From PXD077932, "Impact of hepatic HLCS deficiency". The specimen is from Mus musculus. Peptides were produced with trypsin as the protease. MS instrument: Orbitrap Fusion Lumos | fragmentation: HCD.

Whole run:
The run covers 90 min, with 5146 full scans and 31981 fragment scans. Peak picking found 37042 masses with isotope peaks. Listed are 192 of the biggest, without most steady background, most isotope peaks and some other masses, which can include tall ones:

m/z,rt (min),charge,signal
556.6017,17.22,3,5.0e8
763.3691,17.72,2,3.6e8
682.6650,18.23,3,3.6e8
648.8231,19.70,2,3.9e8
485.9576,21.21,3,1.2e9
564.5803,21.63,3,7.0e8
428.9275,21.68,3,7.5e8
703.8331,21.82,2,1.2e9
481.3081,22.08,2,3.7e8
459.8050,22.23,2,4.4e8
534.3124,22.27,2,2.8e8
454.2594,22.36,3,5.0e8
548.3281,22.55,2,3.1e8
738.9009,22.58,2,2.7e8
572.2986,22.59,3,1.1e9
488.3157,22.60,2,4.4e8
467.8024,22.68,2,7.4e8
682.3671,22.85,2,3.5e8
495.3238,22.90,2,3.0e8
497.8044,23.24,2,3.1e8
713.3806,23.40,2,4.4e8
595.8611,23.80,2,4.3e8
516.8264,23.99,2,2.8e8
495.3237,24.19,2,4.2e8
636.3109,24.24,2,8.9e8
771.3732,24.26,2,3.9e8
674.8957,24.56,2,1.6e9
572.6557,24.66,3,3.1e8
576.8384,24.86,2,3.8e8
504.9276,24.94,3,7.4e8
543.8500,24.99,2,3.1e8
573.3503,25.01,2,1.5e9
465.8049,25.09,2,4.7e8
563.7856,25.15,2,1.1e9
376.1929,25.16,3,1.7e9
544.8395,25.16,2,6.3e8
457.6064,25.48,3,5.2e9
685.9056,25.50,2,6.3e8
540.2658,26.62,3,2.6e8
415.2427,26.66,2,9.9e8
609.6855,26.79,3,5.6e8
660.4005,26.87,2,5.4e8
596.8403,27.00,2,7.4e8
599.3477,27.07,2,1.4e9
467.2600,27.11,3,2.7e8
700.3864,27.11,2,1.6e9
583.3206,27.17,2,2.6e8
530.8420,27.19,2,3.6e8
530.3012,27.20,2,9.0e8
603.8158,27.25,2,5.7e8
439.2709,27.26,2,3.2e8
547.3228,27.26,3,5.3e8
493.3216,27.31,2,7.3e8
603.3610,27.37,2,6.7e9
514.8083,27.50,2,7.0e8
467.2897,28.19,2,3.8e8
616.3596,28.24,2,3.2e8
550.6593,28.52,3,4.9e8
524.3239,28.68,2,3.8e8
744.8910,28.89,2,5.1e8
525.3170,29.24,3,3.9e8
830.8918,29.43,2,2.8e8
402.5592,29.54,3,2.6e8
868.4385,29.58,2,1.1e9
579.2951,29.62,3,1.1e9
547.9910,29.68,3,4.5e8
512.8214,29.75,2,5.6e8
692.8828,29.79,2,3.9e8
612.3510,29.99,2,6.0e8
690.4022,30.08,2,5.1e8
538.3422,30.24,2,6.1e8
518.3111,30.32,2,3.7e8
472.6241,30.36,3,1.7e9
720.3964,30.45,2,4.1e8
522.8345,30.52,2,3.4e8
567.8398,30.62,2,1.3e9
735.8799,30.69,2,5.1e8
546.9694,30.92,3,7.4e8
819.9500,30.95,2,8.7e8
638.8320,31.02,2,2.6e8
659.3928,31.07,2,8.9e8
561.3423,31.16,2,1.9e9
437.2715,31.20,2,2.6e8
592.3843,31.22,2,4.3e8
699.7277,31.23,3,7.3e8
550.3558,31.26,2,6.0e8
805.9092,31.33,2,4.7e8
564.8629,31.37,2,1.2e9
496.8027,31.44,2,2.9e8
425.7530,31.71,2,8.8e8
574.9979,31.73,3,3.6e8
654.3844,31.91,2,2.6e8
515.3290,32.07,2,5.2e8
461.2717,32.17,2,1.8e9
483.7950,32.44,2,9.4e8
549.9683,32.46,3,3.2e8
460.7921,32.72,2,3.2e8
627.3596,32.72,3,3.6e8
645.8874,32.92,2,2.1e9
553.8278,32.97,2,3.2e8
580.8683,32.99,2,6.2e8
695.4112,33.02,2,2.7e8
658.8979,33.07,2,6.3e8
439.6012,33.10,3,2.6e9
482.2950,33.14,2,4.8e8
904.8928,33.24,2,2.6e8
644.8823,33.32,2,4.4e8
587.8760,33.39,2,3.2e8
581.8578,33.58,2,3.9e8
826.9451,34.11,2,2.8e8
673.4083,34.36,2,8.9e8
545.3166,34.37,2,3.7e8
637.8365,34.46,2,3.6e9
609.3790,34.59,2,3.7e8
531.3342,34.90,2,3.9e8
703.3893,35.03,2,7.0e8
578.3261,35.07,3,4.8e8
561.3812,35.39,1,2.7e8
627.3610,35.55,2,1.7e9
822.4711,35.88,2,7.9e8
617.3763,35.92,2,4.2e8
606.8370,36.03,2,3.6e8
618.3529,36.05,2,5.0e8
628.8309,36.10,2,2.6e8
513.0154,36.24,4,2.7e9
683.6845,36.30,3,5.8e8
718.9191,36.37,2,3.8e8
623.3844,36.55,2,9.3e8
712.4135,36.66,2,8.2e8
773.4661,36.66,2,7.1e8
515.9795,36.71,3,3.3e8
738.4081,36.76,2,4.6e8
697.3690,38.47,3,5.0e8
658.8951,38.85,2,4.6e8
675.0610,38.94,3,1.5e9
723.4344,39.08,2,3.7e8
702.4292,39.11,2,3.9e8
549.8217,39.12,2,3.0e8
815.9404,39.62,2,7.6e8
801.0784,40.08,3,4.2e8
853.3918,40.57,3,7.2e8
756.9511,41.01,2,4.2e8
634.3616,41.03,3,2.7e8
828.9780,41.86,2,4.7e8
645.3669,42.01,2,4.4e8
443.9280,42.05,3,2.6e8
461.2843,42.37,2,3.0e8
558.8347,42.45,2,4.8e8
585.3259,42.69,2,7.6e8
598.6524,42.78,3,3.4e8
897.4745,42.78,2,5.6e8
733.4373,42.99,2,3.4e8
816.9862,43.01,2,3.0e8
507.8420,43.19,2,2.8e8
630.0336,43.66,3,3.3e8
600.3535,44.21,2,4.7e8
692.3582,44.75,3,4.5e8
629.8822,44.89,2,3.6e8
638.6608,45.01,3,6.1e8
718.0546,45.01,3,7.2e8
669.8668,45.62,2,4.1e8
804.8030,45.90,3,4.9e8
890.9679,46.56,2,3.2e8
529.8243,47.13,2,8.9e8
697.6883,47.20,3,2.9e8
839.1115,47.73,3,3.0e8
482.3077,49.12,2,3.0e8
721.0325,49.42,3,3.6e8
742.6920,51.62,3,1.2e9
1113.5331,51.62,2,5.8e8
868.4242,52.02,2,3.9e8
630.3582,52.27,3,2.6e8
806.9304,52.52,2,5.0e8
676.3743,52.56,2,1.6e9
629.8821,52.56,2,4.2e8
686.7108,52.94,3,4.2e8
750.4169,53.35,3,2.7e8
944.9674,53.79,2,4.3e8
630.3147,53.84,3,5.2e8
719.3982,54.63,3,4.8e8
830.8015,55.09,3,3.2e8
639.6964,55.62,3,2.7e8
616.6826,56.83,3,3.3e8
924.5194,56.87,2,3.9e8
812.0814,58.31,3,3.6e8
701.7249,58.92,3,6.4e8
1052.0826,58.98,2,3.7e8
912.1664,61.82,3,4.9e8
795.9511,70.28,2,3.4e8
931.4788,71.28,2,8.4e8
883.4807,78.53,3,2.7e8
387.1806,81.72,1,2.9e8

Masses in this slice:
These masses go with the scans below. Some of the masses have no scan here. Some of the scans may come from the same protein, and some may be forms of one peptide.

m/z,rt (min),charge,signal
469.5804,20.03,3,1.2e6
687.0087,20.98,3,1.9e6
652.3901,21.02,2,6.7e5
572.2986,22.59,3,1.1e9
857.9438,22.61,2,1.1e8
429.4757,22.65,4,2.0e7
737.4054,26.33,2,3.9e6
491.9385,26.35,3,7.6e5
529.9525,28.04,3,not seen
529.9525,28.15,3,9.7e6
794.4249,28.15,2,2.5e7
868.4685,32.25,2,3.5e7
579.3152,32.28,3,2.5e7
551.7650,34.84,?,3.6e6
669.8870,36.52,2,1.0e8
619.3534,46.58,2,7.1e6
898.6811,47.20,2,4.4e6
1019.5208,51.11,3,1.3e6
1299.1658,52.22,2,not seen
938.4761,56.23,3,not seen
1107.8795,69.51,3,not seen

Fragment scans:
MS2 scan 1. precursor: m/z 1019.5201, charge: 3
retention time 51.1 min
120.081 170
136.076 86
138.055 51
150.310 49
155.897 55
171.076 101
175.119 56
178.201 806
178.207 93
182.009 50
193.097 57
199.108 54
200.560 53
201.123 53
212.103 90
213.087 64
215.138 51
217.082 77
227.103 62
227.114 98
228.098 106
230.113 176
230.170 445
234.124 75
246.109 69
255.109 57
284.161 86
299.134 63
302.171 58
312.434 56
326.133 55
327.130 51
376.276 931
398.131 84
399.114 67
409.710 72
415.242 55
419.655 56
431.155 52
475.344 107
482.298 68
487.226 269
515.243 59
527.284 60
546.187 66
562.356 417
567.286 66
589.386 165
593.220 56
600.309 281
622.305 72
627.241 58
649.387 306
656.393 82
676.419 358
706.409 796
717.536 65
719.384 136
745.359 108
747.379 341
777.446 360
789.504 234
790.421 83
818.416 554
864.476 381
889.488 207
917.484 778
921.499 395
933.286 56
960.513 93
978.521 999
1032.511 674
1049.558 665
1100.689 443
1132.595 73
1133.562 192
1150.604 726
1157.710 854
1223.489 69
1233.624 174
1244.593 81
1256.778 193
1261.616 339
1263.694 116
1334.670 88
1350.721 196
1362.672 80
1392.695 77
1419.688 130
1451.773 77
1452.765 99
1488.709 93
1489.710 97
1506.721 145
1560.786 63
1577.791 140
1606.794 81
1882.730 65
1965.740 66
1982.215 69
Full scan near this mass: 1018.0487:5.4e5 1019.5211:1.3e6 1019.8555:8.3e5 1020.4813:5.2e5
Possible identities:
1. SRQDLFAVDTQTGSVTSLTAGGSAGSWK(+229.16) (confidence 0.99)
Protein: Acylamino-acid-releasing enzyme (Apeh, Q8R146)
Annotation:
  376.276 y1
  562.356 y2
  649.387 y3
  706.409 y4
  777.446 y5
  864.476 y6
  921.499 y7
  978.521 y8
  1049.558 y9
  1150.604 y10
  1263.694 y11
  1350.721 y12
  1451.773 y13
  487.226 b4
  600.309 b5
  747.379 b6
  818.416 b7
  409.710 b7++
  917.484 b8
  1032.511 b9
  1133.562 b10
  567.286 b10++
  1261.616 b11
  1362.672 b12
  1419.688 b13
  1506.721 b14
  960.513 y8-H2O
  1132.595 y10-H2O
  1334.670 y25-NH3++
  227.114 b2-NH3
  1244.593 b11-NH3
  622.305 b11-H2O++
  1488.709 b14-H2O
  719.384 a6
  790.421 a7
  889.488 a8
  1233.624 a11
  201.123 internal VT
  212.103 internal TQ-H2O
  215.138 internal LT
  217.082 internal DT
  228.098 internal TGS-H2O
  230.113 internal TQ
  246.109 internal TGS
  284.161 internal TSL-H2O
  302.171 internal TSL
  120.081 imm. F
  230.170 tag ion
  1452.765 y13 13C
  1489.710 b14-H2O 13C

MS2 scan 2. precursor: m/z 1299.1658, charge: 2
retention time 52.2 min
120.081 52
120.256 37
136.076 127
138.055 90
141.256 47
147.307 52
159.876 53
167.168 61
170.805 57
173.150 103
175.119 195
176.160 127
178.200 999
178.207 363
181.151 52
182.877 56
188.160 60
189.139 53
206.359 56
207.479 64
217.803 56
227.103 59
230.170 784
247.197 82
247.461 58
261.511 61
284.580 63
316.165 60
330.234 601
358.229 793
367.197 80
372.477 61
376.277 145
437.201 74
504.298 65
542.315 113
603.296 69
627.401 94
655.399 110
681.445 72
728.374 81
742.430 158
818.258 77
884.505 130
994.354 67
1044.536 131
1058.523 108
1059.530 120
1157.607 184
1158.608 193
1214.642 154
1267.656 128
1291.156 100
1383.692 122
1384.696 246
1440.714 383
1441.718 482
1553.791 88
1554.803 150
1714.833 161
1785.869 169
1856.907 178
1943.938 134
Possible identities:
1. (+229.16)-QPSLSAAC(+57.02)LGPEVTTQYGGLYR (confidence 0.99)
Protein: Acylamino-acid-releasing enzyme (Apeh, Q8R146)
Annotation:
  175.119 y1
  728.374 y6
  1058.523 y9
  1383.692 y12
  1553.791 y14
  358.229 b1
  542.315 b3
  655.399 b4
  742.430 b5
  884.505 b7
  1044.536 b8
  1214.642 b10
  330.234 a1
  627.401 a4
  136.076 imm. Y
  230.170 tag ion
  1059.530 y9 13C
  1554.803 y14 13C

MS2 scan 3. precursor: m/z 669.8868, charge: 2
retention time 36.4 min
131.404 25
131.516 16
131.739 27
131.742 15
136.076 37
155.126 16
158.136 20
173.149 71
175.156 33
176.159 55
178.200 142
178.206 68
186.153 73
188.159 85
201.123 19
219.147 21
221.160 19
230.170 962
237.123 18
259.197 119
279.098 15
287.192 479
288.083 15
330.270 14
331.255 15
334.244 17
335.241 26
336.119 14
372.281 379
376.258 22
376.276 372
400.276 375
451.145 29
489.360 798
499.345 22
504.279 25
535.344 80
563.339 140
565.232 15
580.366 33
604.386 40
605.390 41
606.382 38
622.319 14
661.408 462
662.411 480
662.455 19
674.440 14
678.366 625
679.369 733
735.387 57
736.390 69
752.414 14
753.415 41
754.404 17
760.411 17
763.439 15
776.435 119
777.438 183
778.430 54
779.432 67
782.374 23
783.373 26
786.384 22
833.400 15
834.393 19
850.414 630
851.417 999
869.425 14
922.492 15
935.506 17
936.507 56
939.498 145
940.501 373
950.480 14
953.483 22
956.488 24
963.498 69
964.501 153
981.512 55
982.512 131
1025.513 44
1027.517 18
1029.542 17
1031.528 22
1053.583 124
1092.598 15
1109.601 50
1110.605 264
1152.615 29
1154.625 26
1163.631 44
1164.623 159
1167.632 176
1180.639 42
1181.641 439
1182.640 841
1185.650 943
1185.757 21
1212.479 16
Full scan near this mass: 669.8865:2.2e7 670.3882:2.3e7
Possible identities:
1. (+229.16)-GIYDGDLK(+229.16) (confidence 0.99)
Protein: Hepatic sodium/bile acid cotransporter (Slc10a1, O08705)
Annotation:
  376.276 y1
  489.360 y2
  604.386 y3
  661.408 y4
  776.435 y5
  939.498 y6
  287.192 b1
  400.276 b2
  563.339 b3
  678.366 b4
  735.387 b5
  850.414 b6
  963.498 b7
  259.197 a1
  372.281 a2
  535.344 a3
  935.506 a7
  288.083 internal DGD
  336.119 internal YDG
  451.145 internal YDGD
  136.076 imm. Y
  230.170 tag ion

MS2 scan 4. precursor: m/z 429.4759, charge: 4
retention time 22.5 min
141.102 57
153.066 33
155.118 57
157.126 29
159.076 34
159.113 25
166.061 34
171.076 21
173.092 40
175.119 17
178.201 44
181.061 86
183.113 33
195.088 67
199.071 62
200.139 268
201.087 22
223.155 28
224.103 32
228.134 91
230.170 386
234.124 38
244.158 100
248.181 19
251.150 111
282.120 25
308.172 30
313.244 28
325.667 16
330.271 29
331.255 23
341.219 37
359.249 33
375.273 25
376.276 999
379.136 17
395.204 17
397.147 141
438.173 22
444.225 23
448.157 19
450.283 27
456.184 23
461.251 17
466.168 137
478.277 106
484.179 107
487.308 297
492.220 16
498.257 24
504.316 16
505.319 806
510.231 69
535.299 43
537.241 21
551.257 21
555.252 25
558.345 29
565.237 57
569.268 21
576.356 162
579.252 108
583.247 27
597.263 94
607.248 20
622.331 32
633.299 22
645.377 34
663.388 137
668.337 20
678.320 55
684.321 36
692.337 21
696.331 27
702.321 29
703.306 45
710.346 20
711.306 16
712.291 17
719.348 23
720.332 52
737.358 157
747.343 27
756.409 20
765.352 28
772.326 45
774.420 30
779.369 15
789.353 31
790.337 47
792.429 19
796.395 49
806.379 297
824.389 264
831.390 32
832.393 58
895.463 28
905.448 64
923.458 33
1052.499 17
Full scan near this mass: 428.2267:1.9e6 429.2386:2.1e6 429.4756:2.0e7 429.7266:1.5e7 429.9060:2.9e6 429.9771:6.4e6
Possible identities:
1. NIIHGSDSVESAEK(+229.16) (confidence 0.99)
Protein: Nucleoside diphosphate kinase B (Nme2, Q01768)
Annotation:
  376.276 y1
  505.319 y2
  576.356 y3
  663.388 y4
  792.429 y5
  228.134 b2
  341.219 b3
  478.277 b4
  535.299 b5
  622.331 b6
  737.358 b7
  824.389 b8
  923.458 b9
  1052.499 b10
  359.249 y1-NH3
  487.308 y2-H2O
  244.158 y2-H2O++
  558.345 y3-H2O
  645.377 y4-H2O
  774.420 y5-H2O
  461.251 b4-NH3
  719.348 b7-H2O
  720.332 b7-NH3
  806.379 b8-H2O
  905.448 b9-H2O
  200.139 a2
  450.283 a4
  796.395 a8
  895.463 a9
  159.076 internal SA
  173.092 internal AE-CO
  195.088 internal HG
  201.087 internal AE
  223.155 internal IH-CO
  251.150 internal IH
  282.120 internal HGS
  308.172 internal IHG
  395.204 internal IHGS
  397.147 internal HGSD
  230.170 tag ion

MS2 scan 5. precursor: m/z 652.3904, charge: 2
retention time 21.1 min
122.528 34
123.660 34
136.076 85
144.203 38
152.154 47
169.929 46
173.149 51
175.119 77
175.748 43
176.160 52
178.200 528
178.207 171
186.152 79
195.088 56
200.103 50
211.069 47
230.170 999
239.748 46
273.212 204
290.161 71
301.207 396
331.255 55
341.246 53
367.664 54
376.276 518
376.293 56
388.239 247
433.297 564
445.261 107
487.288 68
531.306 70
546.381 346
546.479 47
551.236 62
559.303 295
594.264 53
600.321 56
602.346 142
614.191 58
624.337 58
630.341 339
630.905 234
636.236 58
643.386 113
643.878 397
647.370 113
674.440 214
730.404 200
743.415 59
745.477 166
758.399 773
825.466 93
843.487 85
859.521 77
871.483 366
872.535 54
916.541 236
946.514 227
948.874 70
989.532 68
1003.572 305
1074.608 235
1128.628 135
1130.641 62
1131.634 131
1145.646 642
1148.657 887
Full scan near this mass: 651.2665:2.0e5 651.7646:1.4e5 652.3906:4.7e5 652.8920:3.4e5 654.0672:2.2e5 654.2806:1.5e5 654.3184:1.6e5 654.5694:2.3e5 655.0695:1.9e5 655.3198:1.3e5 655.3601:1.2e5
Possible identities:
1. (+229.16)-ASGNAQIGK(+229.16) (confidence 0.99)
Protein: Peroxiredoxin-2 (Prdx2, Q61171)
Annotation:
  376.276 y1
  433.297 y2
  546.381 y3
  674.440 y4
  745.477 y5
  859.521 y6
  916.541 y7
  1003.572 y8
  301.207 b1
  388.239 b2
  445.261 b3
  559.303 b4
  630.341 b5
  758.399 b6
  871.483 b7
  273.212 a1
  531.306 a4
  602.346 a5
  730.404 a6
  843.487 a7
  643.386 precursor-H2O++
  643.878 precursor-NH3++
  200.103 internal AQ
  230.170 tag ion

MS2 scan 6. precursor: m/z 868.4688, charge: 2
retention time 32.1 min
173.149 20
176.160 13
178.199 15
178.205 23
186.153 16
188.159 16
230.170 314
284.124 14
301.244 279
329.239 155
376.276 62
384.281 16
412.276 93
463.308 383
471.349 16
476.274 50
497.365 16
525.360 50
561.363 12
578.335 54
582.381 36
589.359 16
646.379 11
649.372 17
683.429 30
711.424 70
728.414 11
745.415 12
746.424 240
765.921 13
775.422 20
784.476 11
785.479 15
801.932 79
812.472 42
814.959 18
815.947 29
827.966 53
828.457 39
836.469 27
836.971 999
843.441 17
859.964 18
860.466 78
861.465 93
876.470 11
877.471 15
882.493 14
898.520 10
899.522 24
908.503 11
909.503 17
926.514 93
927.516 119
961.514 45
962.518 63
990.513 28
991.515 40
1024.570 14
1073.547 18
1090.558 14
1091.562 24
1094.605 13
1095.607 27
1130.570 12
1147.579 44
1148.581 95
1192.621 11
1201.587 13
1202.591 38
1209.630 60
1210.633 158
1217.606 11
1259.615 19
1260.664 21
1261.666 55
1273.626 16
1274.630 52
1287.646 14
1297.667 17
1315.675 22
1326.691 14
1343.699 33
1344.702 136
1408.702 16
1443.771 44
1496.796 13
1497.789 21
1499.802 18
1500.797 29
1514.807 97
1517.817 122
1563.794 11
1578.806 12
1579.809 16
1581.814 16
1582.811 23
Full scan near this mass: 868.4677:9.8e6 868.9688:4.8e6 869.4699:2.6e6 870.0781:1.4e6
Possible identities:
1. (+229.16)-VM(+15.99)LGETNPADSK(+229.16) (confidence 0.99)
Protein: Nucleoside diphosphate kinase B (Nme2, Q01768) (or a close relative)
Annotation:
  376.276 y1
  463.308 y2
  578.335 y3
  649.372 y4
  746.424 y5
  860.466 y6
  961.514 y7
  1090.558 y8
  1147.579 y9
  1260.664 y10
  329.239 b1
  476.274 b2
  589.359 b3
  646.379 b4
  775.422 b5
  876.470 b6
  990.513 b7
  1273.626 b10
  728.414 y5-H2O
  843.441 y6-NH3
  1343.699 y11-CH4SO
  412.276 b2-CH4SO
  525.360 b3-CH4SO
  582.381 b4-CH4SO
  711.424 b5-CH4SO
  812.472 b6-CH4SO
  926.514 b7-CH4SO
  1094.605 b9-CH4SO
  1209.630 b10-CH4SO
  301.244 a1
  561.363 a3
  962.518 a7
  836.469 precursor-CH4SO++
  859.964 precursor-NH3++
  284.124 internal PAD
  230.170 tag ion

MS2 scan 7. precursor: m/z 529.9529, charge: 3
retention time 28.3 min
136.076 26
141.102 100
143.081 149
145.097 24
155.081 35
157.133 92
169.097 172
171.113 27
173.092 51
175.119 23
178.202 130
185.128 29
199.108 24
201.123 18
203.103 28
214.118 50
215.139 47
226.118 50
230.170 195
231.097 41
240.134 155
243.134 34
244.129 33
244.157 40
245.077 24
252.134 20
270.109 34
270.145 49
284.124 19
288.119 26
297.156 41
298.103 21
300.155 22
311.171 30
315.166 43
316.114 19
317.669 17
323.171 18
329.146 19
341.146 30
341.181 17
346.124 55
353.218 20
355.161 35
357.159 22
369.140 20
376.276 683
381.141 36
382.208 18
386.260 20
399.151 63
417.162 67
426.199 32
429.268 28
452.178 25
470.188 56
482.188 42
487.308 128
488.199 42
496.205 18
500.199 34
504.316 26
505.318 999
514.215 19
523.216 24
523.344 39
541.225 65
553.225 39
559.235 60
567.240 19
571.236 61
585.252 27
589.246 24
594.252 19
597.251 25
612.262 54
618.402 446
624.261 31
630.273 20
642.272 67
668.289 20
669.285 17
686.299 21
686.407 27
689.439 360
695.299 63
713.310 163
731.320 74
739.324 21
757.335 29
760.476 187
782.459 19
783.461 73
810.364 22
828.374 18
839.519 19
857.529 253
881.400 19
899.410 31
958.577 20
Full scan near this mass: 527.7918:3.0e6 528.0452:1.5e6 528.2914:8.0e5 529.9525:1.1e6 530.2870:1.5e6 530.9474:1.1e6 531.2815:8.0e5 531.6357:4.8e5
Possible identities:
1. AAATEDATPAALEK(+229.16) (confidence 0.99)
Protein: Hepatic sodium/bile acid cotransporter (Slc10a1, O08705)
Annotation:
  376.276 y1
  505.318 y2
  618.402 y3
  689.439 y4
  760.476 y5
  857.529 y6
  429.268 y6++
  958.577 y7
  143.081 b2
  214.118 b3
  315.166 b4
  559.235 b6
  630.273 b7
  731.320 b8
  828.374 b9
  899.410 b10
  487.308 y2-H2O
  244.157 y2-H2O++
  839.519 y6-H2O
  297.156 b4-H2O
  426.199 b5-H2O
  541.225 b6-H2O
  612.262 b7-H2O
  713.310 b8-H2O
  810.364 b9-H2O
  881.400 b10-H2O
  141.102 internal PA-CO
  145.097 internal AT-CO
  155.081 internal AT-H2O
  157.133 internal AL-CO
  169.097 internal PA
  171.113 internal TP-CO
  173.092 internal AT
  185.128 internal AL
  199.108 internal TP
  203.103 internal TE-CO
  215.139 internal LE-CO
  226.118 internal AAT-H2O
  231.097 internal TE
  240.134 internal PAA
  243.134 internal LE
  244.129 internal AAT
  245.077 internal ED
  252.134 internal ATP-H2O
  270.109 internal DAT-H2O
  270.145 internal ATP
  288.119 internal DAT
  298.103 internal EDA-H2O
  316.114 internal EDA
  341.181 internal ATPA
  346.124 internal TED
  353.218 internal PAAL
  417.162 internal ATED
  230.170 tag ion

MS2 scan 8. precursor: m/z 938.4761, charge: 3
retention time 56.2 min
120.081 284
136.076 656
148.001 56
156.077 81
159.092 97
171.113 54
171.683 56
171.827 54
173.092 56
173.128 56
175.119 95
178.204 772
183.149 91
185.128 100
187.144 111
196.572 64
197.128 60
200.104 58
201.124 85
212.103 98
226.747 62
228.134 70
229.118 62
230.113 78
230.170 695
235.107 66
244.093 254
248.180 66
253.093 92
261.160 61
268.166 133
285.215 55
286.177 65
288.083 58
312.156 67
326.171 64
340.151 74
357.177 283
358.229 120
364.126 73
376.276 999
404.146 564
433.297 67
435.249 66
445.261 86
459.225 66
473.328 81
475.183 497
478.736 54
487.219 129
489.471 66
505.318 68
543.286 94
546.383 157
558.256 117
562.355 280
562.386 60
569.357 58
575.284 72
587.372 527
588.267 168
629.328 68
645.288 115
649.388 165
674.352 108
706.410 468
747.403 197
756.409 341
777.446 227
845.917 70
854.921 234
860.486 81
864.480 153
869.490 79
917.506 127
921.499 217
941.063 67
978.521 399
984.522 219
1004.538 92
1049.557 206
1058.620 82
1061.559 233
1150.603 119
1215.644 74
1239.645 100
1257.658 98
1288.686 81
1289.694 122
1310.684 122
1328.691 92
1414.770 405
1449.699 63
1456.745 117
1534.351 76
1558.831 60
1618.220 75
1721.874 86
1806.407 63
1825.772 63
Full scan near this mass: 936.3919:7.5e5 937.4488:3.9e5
Against scan 1, the neutral mass is about 243.13 Da lighter. The peaks in common include that scan's y3, y4, y5, y6, y7, y8, y9 and y10. Moved by the same mass: that scan's b4 to 244.093 (b2 here), b5 to 357.177 (b3 here), b7 to 575.284 (b5 here), b8 to 674.352 (b6 here).
Possible identities:
1. QDLFAVDTQTGSVTSLTAGGSAGSWK(+229.16) (confidence 0.99)
Protein: Acylamino-acid-releasing enzyme (Apeh, Q8R146)
Annotation:
  376.276 y1
  562.355 y2
  649.388 y3
  706.410 y4
  777.446 y5
  864.480 y6
  921.499 y7
  978.521 y8
  1049.557 y9
  1150.603 y10
  244.093 b2
  357.177 b3
  575.284 b5
  674.352 b6
  340.151 b3-NH3
  487.219 b4-NH3
  558.256 b5-NH3
  212.103 internal TAG-H2O
  230.113 internal TAG
  268.166 internal LTA-H2O
  286.177 internal LTA
  120.081 imm. F
  159.092 imm. W
  230.170 tag ion

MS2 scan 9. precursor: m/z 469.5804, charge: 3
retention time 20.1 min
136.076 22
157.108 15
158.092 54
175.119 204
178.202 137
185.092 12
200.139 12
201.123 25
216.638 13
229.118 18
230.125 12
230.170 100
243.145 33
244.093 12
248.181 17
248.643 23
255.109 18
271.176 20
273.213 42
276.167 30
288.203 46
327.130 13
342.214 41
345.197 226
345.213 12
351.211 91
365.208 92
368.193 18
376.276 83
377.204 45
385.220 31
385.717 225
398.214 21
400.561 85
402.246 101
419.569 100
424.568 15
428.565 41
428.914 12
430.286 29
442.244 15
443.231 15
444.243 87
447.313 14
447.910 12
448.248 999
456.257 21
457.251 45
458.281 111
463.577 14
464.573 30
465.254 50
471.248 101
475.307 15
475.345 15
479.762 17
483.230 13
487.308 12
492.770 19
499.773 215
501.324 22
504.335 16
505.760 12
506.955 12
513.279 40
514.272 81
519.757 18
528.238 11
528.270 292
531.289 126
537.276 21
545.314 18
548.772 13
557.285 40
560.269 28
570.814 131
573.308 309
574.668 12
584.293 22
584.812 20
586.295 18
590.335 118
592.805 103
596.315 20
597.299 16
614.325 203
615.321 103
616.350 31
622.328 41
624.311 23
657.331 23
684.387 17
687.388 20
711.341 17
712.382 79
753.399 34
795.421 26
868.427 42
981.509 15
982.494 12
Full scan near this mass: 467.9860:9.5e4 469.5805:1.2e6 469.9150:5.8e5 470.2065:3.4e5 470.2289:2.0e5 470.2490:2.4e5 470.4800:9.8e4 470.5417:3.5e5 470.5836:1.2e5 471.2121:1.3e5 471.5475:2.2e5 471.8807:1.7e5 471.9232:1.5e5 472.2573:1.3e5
Possible identities:
1. (+229.16)-DLDRM(+15.99)ENIR (confidence 0.99)
Protein: Acylamino-acid-releasing enzyme (Apeh, Q8R146)
Annotation:
  175.119 y1
  288.203 y2
  402.246 y3
  531.289 y4
  345.197 b1
  458.281 b2
  573.308 b3
  365.208 b4++
  560.269 b7++
  157.108 y1-H2O
  158.092 y1-NH3
  271.176 y2-NH3
  385.220 y3-NH3
  513.279 y4-H2O
  614.325 y5-CH4SO
  712.382 b4-NH3
  430.286 a2
  545.314 a3
  448.248 precursor-CH4SO+++
  463.577 precursor-H2O+++
  230.170 tag ion

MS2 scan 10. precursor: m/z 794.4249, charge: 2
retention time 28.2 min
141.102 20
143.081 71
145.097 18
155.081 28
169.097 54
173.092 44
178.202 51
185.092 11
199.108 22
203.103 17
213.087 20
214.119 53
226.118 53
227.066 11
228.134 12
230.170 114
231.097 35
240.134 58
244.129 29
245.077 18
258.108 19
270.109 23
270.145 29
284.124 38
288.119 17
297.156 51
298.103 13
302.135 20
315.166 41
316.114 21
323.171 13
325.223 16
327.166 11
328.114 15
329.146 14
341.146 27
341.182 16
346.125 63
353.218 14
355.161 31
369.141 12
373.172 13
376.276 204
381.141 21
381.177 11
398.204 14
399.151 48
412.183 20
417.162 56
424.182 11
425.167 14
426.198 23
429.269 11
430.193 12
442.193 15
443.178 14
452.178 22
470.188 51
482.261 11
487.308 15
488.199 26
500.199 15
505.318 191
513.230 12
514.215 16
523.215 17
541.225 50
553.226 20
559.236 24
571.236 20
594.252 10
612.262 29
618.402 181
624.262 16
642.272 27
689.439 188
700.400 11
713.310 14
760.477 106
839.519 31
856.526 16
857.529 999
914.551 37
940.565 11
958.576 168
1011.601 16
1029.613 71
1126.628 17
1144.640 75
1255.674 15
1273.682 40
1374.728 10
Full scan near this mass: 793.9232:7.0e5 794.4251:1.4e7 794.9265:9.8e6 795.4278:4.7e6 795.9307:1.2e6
Same neutral mass as scan 7, at another charge and at about the same time. Shared peaks include scan 7's b6, y1, y2, y3, y4, y5, y6 and y7.
Possible identities:
1. AAATEDATPAALEK(+229.16) (confidence 0.99)
Protein: Hepatic sodium/bile acid cotransporter (Slc10a1, O08705)
Annotation:
  376.276 y1
  505.318 y2
  618.402 y3
  689.439 y4
  760.477 y5
  857.529 y6
  958.576 y7
  1029.613 y8
  1144.640 y9
  1273.682 y10
  1374.728 y11
  143.081 b2
  214.119 b3
  315.166 b4
  559.236 b6
  487.308 y2-H2O
  839.519 y6-H2O
  940.565 y7-H2O
  1011.601 y8-H2O
  1126.628 y9-H2O
  1255.674 y10-H2O
  297.156 b4-H2O
  426.198 b5-H2O
  541.225 b6-H2O
  612.262 b7-H2O
  713.310 b8-H2O
  141.102 internal PA-CO
  145.097 internal AT-CO
  155.081 internal AT-H2O
  169.097 internal PA
  173.092 internal AT
  199.108 internal TP
  203.103 internal TE-CO
  213.087 internal TE-H2O
  226.118 internal AAT-H2O
  227.066 internal ED-H2O
  231.097 internal TE
  240.134 internal PAA
  244.129 internal AAT
  245.077 internal ED
  270.109 internal DAT-H2O
  270.145 internal ATP
  284.124 internal ATE-H2O
  288.119 internal DAT
  298.103 internal EDA-H2O
  302.135 internal ATE
  316.114 internal EDA
  328.114 internal TED-H2O
  341.182 internal ATPA
  346.125 internal TED
  353.218 internal PAAL
  373.172 internal AATE
  417.162 internal ATED
  482.261 internal PAALE
  230.170 tag ion

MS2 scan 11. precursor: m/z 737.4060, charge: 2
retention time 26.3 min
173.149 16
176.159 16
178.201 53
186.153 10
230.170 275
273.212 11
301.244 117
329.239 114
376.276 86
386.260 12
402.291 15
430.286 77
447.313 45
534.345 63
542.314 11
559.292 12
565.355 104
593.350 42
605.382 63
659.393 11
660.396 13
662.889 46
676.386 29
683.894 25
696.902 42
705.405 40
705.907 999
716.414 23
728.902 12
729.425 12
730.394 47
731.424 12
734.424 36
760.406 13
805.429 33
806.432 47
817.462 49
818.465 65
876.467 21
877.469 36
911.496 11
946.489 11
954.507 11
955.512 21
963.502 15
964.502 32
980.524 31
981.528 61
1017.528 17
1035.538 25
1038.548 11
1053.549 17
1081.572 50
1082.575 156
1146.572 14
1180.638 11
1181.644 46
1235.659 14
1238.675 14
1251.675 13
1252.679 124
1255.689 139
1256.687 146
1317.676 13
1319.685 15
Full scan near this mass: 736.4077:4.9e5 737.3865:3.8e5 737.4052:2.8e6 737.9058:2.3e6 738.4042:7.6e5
Possible identities:
1. (+229.16)-VTYM(+15.99)EASAK(+229.16) (confidence 0.99)
Protein: Ras-related protein R-Ras2 (Rras2, P62071)
Annotation:
  376.276 y1
  447.313 y2
  534.345 y3
  605.382 y4
  734.424 y5
  329.239 b1
  430.286 b2
  593.350 b3
  716.414 y5-H2O
  817.462 y6-CH4SO
  980.524 y7-CH4SO
  1081.572 y8-CH4SO
  676.386 b4-CH4SO
  805.429 b5-CH4SO
  876.467 b6-CH4SO
  963.502 b7-CH4SO
  301.244 a1
  402.291 a2
  565.355 a3
  705.405 precursor-CH4SO++
  230.170 tag ion

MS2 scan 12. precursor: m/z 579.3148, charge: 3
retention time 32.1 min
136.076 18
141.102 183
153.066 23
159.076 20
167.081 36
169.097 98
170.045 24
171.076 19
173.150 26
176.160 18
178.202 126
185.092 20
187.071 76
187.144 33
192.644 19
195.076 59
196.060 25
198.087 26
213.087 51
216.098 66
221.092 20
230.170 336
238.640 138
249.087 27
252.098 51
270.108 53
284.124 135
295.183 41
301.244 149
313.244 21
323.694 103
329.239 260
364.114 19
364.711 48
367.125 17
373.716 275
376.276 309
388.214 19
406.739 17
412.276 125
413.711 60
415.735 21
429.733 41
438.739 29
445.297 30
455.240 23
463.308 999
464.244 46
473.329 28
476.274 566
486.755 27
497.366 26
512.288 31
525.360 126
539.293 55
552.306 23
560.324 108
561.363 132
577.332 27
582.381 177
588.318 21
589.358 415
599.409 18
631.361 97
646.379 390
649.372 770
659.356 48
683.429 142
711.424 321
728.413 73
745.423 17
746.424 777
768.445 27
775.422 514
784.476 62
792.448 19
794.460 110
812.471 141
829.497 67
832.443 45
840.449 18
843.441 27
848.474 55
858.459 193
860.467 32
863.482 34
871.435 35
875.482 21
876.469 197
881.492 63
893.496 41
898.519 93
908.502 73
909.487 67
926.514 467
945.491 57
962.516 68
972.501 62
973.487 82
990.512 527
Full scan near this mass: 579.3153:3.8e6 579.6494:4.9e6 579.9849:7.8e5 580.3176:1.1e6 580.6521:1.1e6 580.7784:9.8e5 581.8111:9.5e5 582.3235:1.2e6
Same neutral mass as scan 6, in a different charge state and at about the same time. Shared peaks include scan 6's b5, b6, b7, y1, y2, y4, y5 and y6.
Possible identities:
1. (+229.16)-VM(+15.99)LGETNPADSK(+229.16) (confidence 0.99)
Protein: Nucleoside diphosphate kinase B (Nme2, Q01768) (or a close relative)
Annotation:
  376.276 y1
  463.308 y2
  649.372 y4
  746.424 y5
  373.716 y5++
  860.467 y6
  329.239 b1
  476.274 b2
  589.358 b3
  646.379 b4
  775.422 b5
  876.469 b6
  990.512 b7
  445.297 y2-H2O
  560.324 y3-H2O
  631.361 y4-H2O
  728.413 y5-H2O
  364.711 y5-H2O++
  843.441 y6-NH3
  412.276 b2-CH4SO
  525.360 b3-CH4SO
  582.381 b4-CH4SO
  711.424 b5-CH4SO
  812.471 b6-CH4SO
  858.459 b6-H2O
  926.514 b7-CH4SO
  972.501 b7-H2O
  973.487 b7-NH3
  301.244 a1
  561.363 a3
  848.474 a6
  962.516 a7
  141.102 internal PA-CO
  159.076 internal GE-CO
  169.097 internal PA
  187.071 internal GE
  198.087 internal TN-H2O
  216.098 internal TN
  284.124 internal PAD
  230.170 tag ion

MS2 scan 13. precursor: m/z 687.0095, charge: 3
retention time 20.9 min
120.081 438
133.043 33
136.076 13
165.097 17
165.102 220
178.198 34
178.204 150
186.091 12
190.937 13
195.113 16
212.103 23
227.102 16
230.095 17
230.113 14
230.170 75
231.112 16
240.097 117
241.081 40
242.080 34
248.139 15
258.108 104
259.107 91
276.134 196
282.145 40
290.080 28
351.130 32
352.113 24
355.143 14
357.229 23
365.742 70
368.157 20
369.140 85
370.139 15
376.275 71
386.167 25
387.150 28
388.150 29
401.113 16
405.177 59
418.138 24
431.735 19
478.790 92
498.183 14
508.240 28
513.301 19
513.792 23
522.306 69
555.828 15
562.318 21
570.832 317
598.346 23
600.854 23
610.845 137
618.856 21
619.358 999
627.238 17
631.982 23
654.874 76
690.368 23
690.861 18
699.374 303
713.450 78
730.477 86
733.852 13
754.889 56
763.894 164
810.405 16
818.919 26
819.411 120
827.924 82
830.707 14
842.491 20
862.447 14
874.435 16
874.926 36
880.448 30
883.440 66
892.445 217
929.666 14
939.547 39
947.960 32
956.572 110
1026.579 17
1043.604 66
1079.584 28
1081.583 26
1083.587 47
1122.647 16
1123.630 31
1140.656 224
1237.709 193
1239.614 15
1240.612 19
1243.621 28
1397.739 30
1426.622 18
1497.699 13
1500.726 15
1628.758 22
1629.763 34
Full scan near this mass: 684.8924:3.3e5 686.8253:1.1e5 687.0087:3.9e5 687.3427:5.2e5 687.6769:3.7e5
Possible identities:
1. FQEQEC(+57.02)PPSPEPTRK(+229.16) (confidence 0.99)
Protein: Ras-related protein R-Ras2 (Rras2, P62071)
Annotation:
  376.275 y1
  730.477 y4
  365.742 y4++
  956.572 y6
  478.790 y6++
  1043.604 y7
  522.306 y7++
  1140.656 y8
  570.832 y8++
  1237.709 y9
  619.358 y9++
  1397.739 y10
  699.374 y10++
  763.894 y11++
  827.924 y12++
  892.445 y13++
  276.134 b2
  405.177 b3
  713.450 y4-NH3
  357.229 y4-NH3++
  842.491 y5-NH3
  939.547 y6-NH3
  1026.579 y7-NH3
  513.301 y7-H2O++
  513.792 y7-NH3++
  1122.647 y8-H2O
  1123.630 y8-NH3
  562.318 y8-NH3++
  610.845 y9-NH3++
  690.368 y10-H2O++
  690.861 y10-NH3++
  754.889 y11-H2O++
  818.919 y12-H2O++
  819.411 y12-NH3++
  883.440 y13-H2O++
  947.960 y14-NH3++
  259.107 b2-NH3
  388.150 b3-NH3
  248.139 a2
  195.113 internal PP
  227.102 internal PE
  230.113 internal QE-CO
  240.097 internal QE-H2O
  258.108 internal QE
  282.145 internal PPS
  290.080 internal EC(+57.02)
  355.143 internal C(+57.02)PP
  368.157 internal QEQ-H2O
  369.140 internal EQE-H2O
  386.167 internal QEQ
  387.150 internal EQE
  418.138 internal QEC(+57.02)
  508.240 internal PPSPE
  120.081 imm. F
  133.043 imm. C(cam)
  230.170 tag ion

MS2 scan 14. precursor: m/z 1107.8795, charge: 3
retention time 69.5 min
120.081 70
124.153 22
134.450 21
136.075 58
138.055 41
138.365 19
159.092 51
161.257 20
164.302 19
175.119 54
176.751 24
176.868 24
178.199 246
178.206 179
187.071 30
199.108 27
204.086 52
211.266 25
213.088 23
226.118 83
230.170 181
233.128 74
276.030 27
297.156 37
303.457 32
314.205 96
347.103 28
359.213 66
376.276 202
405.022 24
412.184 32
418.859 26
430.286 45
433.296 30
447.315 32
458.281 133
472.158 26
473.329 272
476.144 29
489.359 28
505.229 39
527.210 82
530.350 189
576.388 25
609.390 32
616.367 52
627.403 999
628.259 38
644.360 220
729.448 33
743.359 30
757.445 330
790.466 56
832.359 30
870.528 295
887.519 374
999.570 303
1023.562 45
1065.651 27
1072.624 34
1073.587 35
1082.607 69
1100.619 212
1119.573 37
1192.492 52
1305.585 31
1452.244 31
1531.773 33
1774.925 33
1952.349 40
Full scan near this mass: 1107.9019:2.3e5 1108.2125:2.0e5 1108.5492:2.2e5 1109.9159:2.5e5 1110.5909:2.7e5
Possible identities:
1. (+229.16)-EVWLLETPQADDFWC(+57.02)EGEPYPGPK(+229.16) (confidence 0.99)
Protein: 2-aminoethanethiol dioxygenase (Ado, Q6PDY2)
Annotation:
  376.276 y1
  473.329 y2
  530.350 y3
  627.403 y4
  314.205 y4++
  790.466 y5
  887.519 y6
  1073.587 y8
  359.213 b1
  458.281 b2
  644.360 b3
  757.445 b4
  870.528 b5
  999.570 b6
  1100.619 b7
  609.390 y4-H2O
  1082.607 b7-H2O
  430.286 a2
  616.367 a3
  729.448 a4
  1072.624 a7
  187.071 internal AD
  199.108 internal TP
  226.118 internal PQ
  297.156 internal PQA
  347.103 internal C(+57.02)EG
  412.184 internal PQAD
  476.144 internal C(+57.02)EGE
  527.210 internal PQADD
  120.081 imm. F
  136.075 imm. Y
  159.092 imm. W
  230.170 tag ion

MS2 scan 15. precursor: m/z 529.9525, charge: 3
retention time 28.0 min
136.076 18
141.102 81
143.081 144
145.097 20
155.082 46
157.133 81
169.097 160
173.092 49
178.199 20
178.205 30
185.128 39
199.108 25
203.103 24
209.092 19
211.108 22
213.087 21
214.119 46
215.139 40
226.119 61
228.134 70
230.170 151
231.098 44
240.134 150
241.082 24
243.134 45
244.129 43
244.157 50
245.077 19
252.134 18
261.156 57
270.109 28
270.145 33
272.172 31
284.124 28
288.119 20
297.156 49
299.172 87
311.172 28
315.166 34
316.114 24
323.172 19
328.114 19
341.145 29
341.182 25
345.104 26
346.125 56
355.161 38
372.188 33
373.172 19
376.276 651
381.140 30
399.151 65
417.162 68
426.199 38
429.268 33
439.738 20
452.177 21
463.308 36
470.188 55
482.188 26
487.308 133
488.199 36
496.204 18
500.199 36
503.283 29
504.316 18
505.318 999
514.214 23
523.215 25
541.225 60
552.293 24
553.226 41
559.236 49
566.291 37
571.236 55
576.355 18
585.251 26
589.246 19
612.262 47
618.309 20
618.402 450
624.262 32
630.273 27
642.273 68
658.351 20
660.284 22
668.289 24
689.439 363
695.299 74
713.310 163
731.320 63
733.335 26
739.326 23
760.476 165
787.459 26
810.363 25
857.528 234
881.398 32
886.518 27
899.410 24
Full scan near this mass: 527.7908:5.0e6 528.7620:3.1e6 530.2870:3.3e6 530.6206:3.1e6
The same neutral mass as scan 10, at another charge and at about the same time. Recurring here: scan 10's b4, b6, y1, y2, y3, y4, y5 and y6.
Possible identities:
1. AAATEDATPAALEK(+229.16) (confidence 0.99)
Protein: Hepatic sodium/bile acid cotransporter (Slc10a1, O08705)
Annotation:
  376.276 y1
  505.318 y2
  618.402 y3
  689.439 y4
  760.476 y5
  857.528 y6
  429.268 y6++
  143.081 b2
  214.119 b3
  315.166 b4
  559.236 b6
  630.273 b7
  731.320 b8
  899.410 b10
  487.308 y2-H2O
  244.157 y2-H2O++
  297.156 b4-H2O
  426.199 b5-H2O
  541.225 b6-H2O
  612.262 b7-H2O
  713.310 b8-H2O
  810.363 b9-H2O
  881.398 b10-H2O
  141.102 internal PA-CO
  145.097 internal AT-CO
  155.082 internal AT-H2O
  157.133 internal AL-CO
  169.097 internal PA
  173.092 internal AT
  185.128 internal AL
  199.108 internal TP
  203.103 internal TE-CO
  213.087 internal TE-H2O
  215.139 internal LE-CO
  226.119 internal AAT-H2O
  231.098 internal TE
  240.134 internal PAA
  243.134 internal LE
  244.129 internal AAT
  245.077 internal ED
  252.134 internal ATP-H2O
  270.109 internal DAT-H2O
  270.145 internal ATP
  288.119 internal DAT
  316.114 internal EDA
  328.114 internal TED-H2O
  341.182 internal ATPA
  346.125 internal TED
  373.172 internal AATE
  417.162 internal ATED
  230.170 tag ion

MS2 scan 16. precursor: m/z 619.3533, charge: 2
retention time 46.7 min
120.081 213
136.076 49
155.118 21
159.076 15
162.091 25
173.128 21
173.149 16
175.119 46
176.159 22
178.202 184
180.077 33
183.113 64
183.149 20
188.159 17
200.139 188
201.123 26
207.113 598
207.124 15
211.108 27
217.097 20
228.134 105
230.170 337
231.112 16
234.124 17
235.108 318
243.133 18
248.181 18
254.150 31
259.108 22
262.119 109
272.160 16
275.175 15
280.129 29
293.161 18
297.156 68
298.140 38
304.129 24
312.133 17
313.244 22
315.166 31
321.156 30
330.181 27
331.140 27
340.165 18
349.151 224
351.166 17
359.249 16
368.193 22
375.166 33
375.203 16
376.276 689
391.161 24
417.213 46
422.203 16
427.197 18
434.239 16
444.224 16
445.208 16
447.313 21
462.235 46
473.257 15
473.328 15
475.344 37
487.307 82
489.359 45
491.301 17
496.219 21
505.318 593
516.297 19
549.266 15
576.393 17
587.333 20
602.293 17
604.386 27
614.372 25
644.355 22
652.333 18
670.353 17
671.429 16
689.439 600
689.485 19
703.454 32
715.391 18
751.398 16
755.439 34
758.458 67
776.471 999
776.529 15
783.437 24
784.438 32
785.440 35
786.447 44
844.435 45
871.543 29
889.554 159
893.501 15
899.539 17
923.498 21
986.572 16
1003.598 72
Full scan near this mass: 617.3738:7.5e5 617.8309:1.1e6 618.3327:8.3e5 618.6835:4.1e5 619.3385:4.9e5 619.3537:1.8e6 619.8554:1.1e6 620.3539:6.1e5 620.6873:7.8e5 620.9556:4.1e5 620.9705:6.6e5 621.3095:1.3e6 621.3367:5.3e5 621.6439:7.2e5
Possible identities:
1. SFNLSALEK(+229.16) (confidence 0.99)
Protein: Acylamino-acid-releasing enzyme (Apeh, Q8R146)
Annotation:
  376.276 y1
  505.318 y2
  689.439 y4
  776.471 y5
  889.554 y6
  1003.598 y7
  235.108 b2
  349.151 b3
  462.235 b4
  549.266 b5
  359.249 y1-NH3
  487.307 y2-H2O
  671.429 y4-H2O
  758.458 y5-H2O
  871.543 y6-H2O
  986.572 y7-NH3
  217.097 b2-H2O
  331.140 b3-H2O
  444.224 b4-H2O
  445.208 b4-NH3
  602.293 b6-H2O
  207.113 a2
  321.156 a3
  434.239 a4
  159.076 internal SA
  173.128 internal LS-CO
  183.113 internal LS-H2O
  200.139 internal NL-CO
  201.123 internal LS
  228.134 internal NL
  234.124 internal FN-CO
  243.133 internal LE
  254.150 internal LSA-H2O
  262.119 internal FN
  272.160 internal LSA
  297.156 internal NLS-H2O
  315.166 internal NLS
  375.203 internal FNL
  120.081 imm. F
  230.170 tag ion

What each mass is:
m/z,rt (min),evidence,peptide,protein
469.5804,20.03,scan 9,(+229.16)-DLDRM(+15.99)ENIR,Apeh
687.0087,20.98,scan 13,FQEQEC(+57.02)PPSPEPTRK(+229.16),Rras2
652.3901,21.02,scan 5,(+229.16)-ASGNAQIGK(+229.16),Prdx2
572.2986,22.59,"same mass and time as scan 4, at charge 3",NIIHGSDSVESAEK(+229.16),Nme2
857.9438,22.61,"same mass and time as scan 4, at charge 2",NIIHGSDSVESAEK(+229.16),Nme2
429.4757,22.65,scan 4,NIIHGSDSVESAEK(+229.16),Nme2
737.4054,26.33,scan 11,(+229.16)-VTYM(+15.99)EASAK(+229.16),Rras2
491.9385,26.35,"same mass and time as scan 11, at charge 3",(+229.16)-VTYM(+15.99)EASAK(+229.16),Rras2
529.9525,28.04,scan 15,AAATEDATPAALEK(+229.16),Slc10a1
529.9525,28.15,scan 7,AAATEDATPAALEK(+229.16),Slc10a1
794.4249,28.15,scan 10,AAATEDATPAALEK(+229.16),Slc10a1
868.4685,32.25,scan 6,(+229.16)-VM(+15.99)LGETNPADSK(+229.16),Nme2 (or a close relative)
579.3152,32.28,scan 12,(+229.16)-VM(+15.99)LGETNPADSK(+229.16),Nme2 (or a close relative)
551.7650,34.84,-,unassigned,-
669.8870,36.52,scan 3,(+229.16)-GIYDGDLK(+229.16),Slc10a1
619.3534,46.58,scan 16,SFNLSALEK(+229.16),Apeh
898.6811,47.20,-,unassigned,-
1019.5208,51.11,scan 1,SRQDLFAVDTQTGSVTSLTAGGSAGSWK(+229.16),Apeh
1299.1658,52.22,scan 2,(+229.16)-QPSLSAAC(+57.02)LGPEVTTQYGGLYR,Apeh
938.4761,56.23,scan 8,QDLFAVDTQTGSVTSLTAGGSAGSWK(+229.16),Apeh
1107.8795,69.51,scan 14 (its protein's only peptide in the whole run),(+229.16)-EVWLLETPQADDFWC(+57.02)EGEPYPGPK(+229.16),Ado (rests on one peptide)

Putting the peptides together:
- Scans 1, 2, 8, 9 and 16: 5 peptides of Acylamino-acid-releasing enzyme (Apeh, Q8R146). These scans cover residues 23-44, 54-62, 132-140 and 384-411 of its 732 residues.
- Scans 3, 7, 10 and 15: 2 peptides of Hepatic sodium/bile acid cotransporter (Slc10a1, O08705). These scans cover residues 144-151 and 323-336 of its 362 residues.
- Scans 4, 6 and 12: 2 peptides of Nucleoside diphosphate kinase B (Nme2, Q01768). These scans cover residues 89-100 and 115-128 of its 152 residues. 1 of the peptides could also come from a close relative.
- Scans 11 and 13: 2 peptides of Ras-related protein R-Ras2 (Rras2, P62071). These scans cover residues 151-159 and 178-192 of its 204 residues.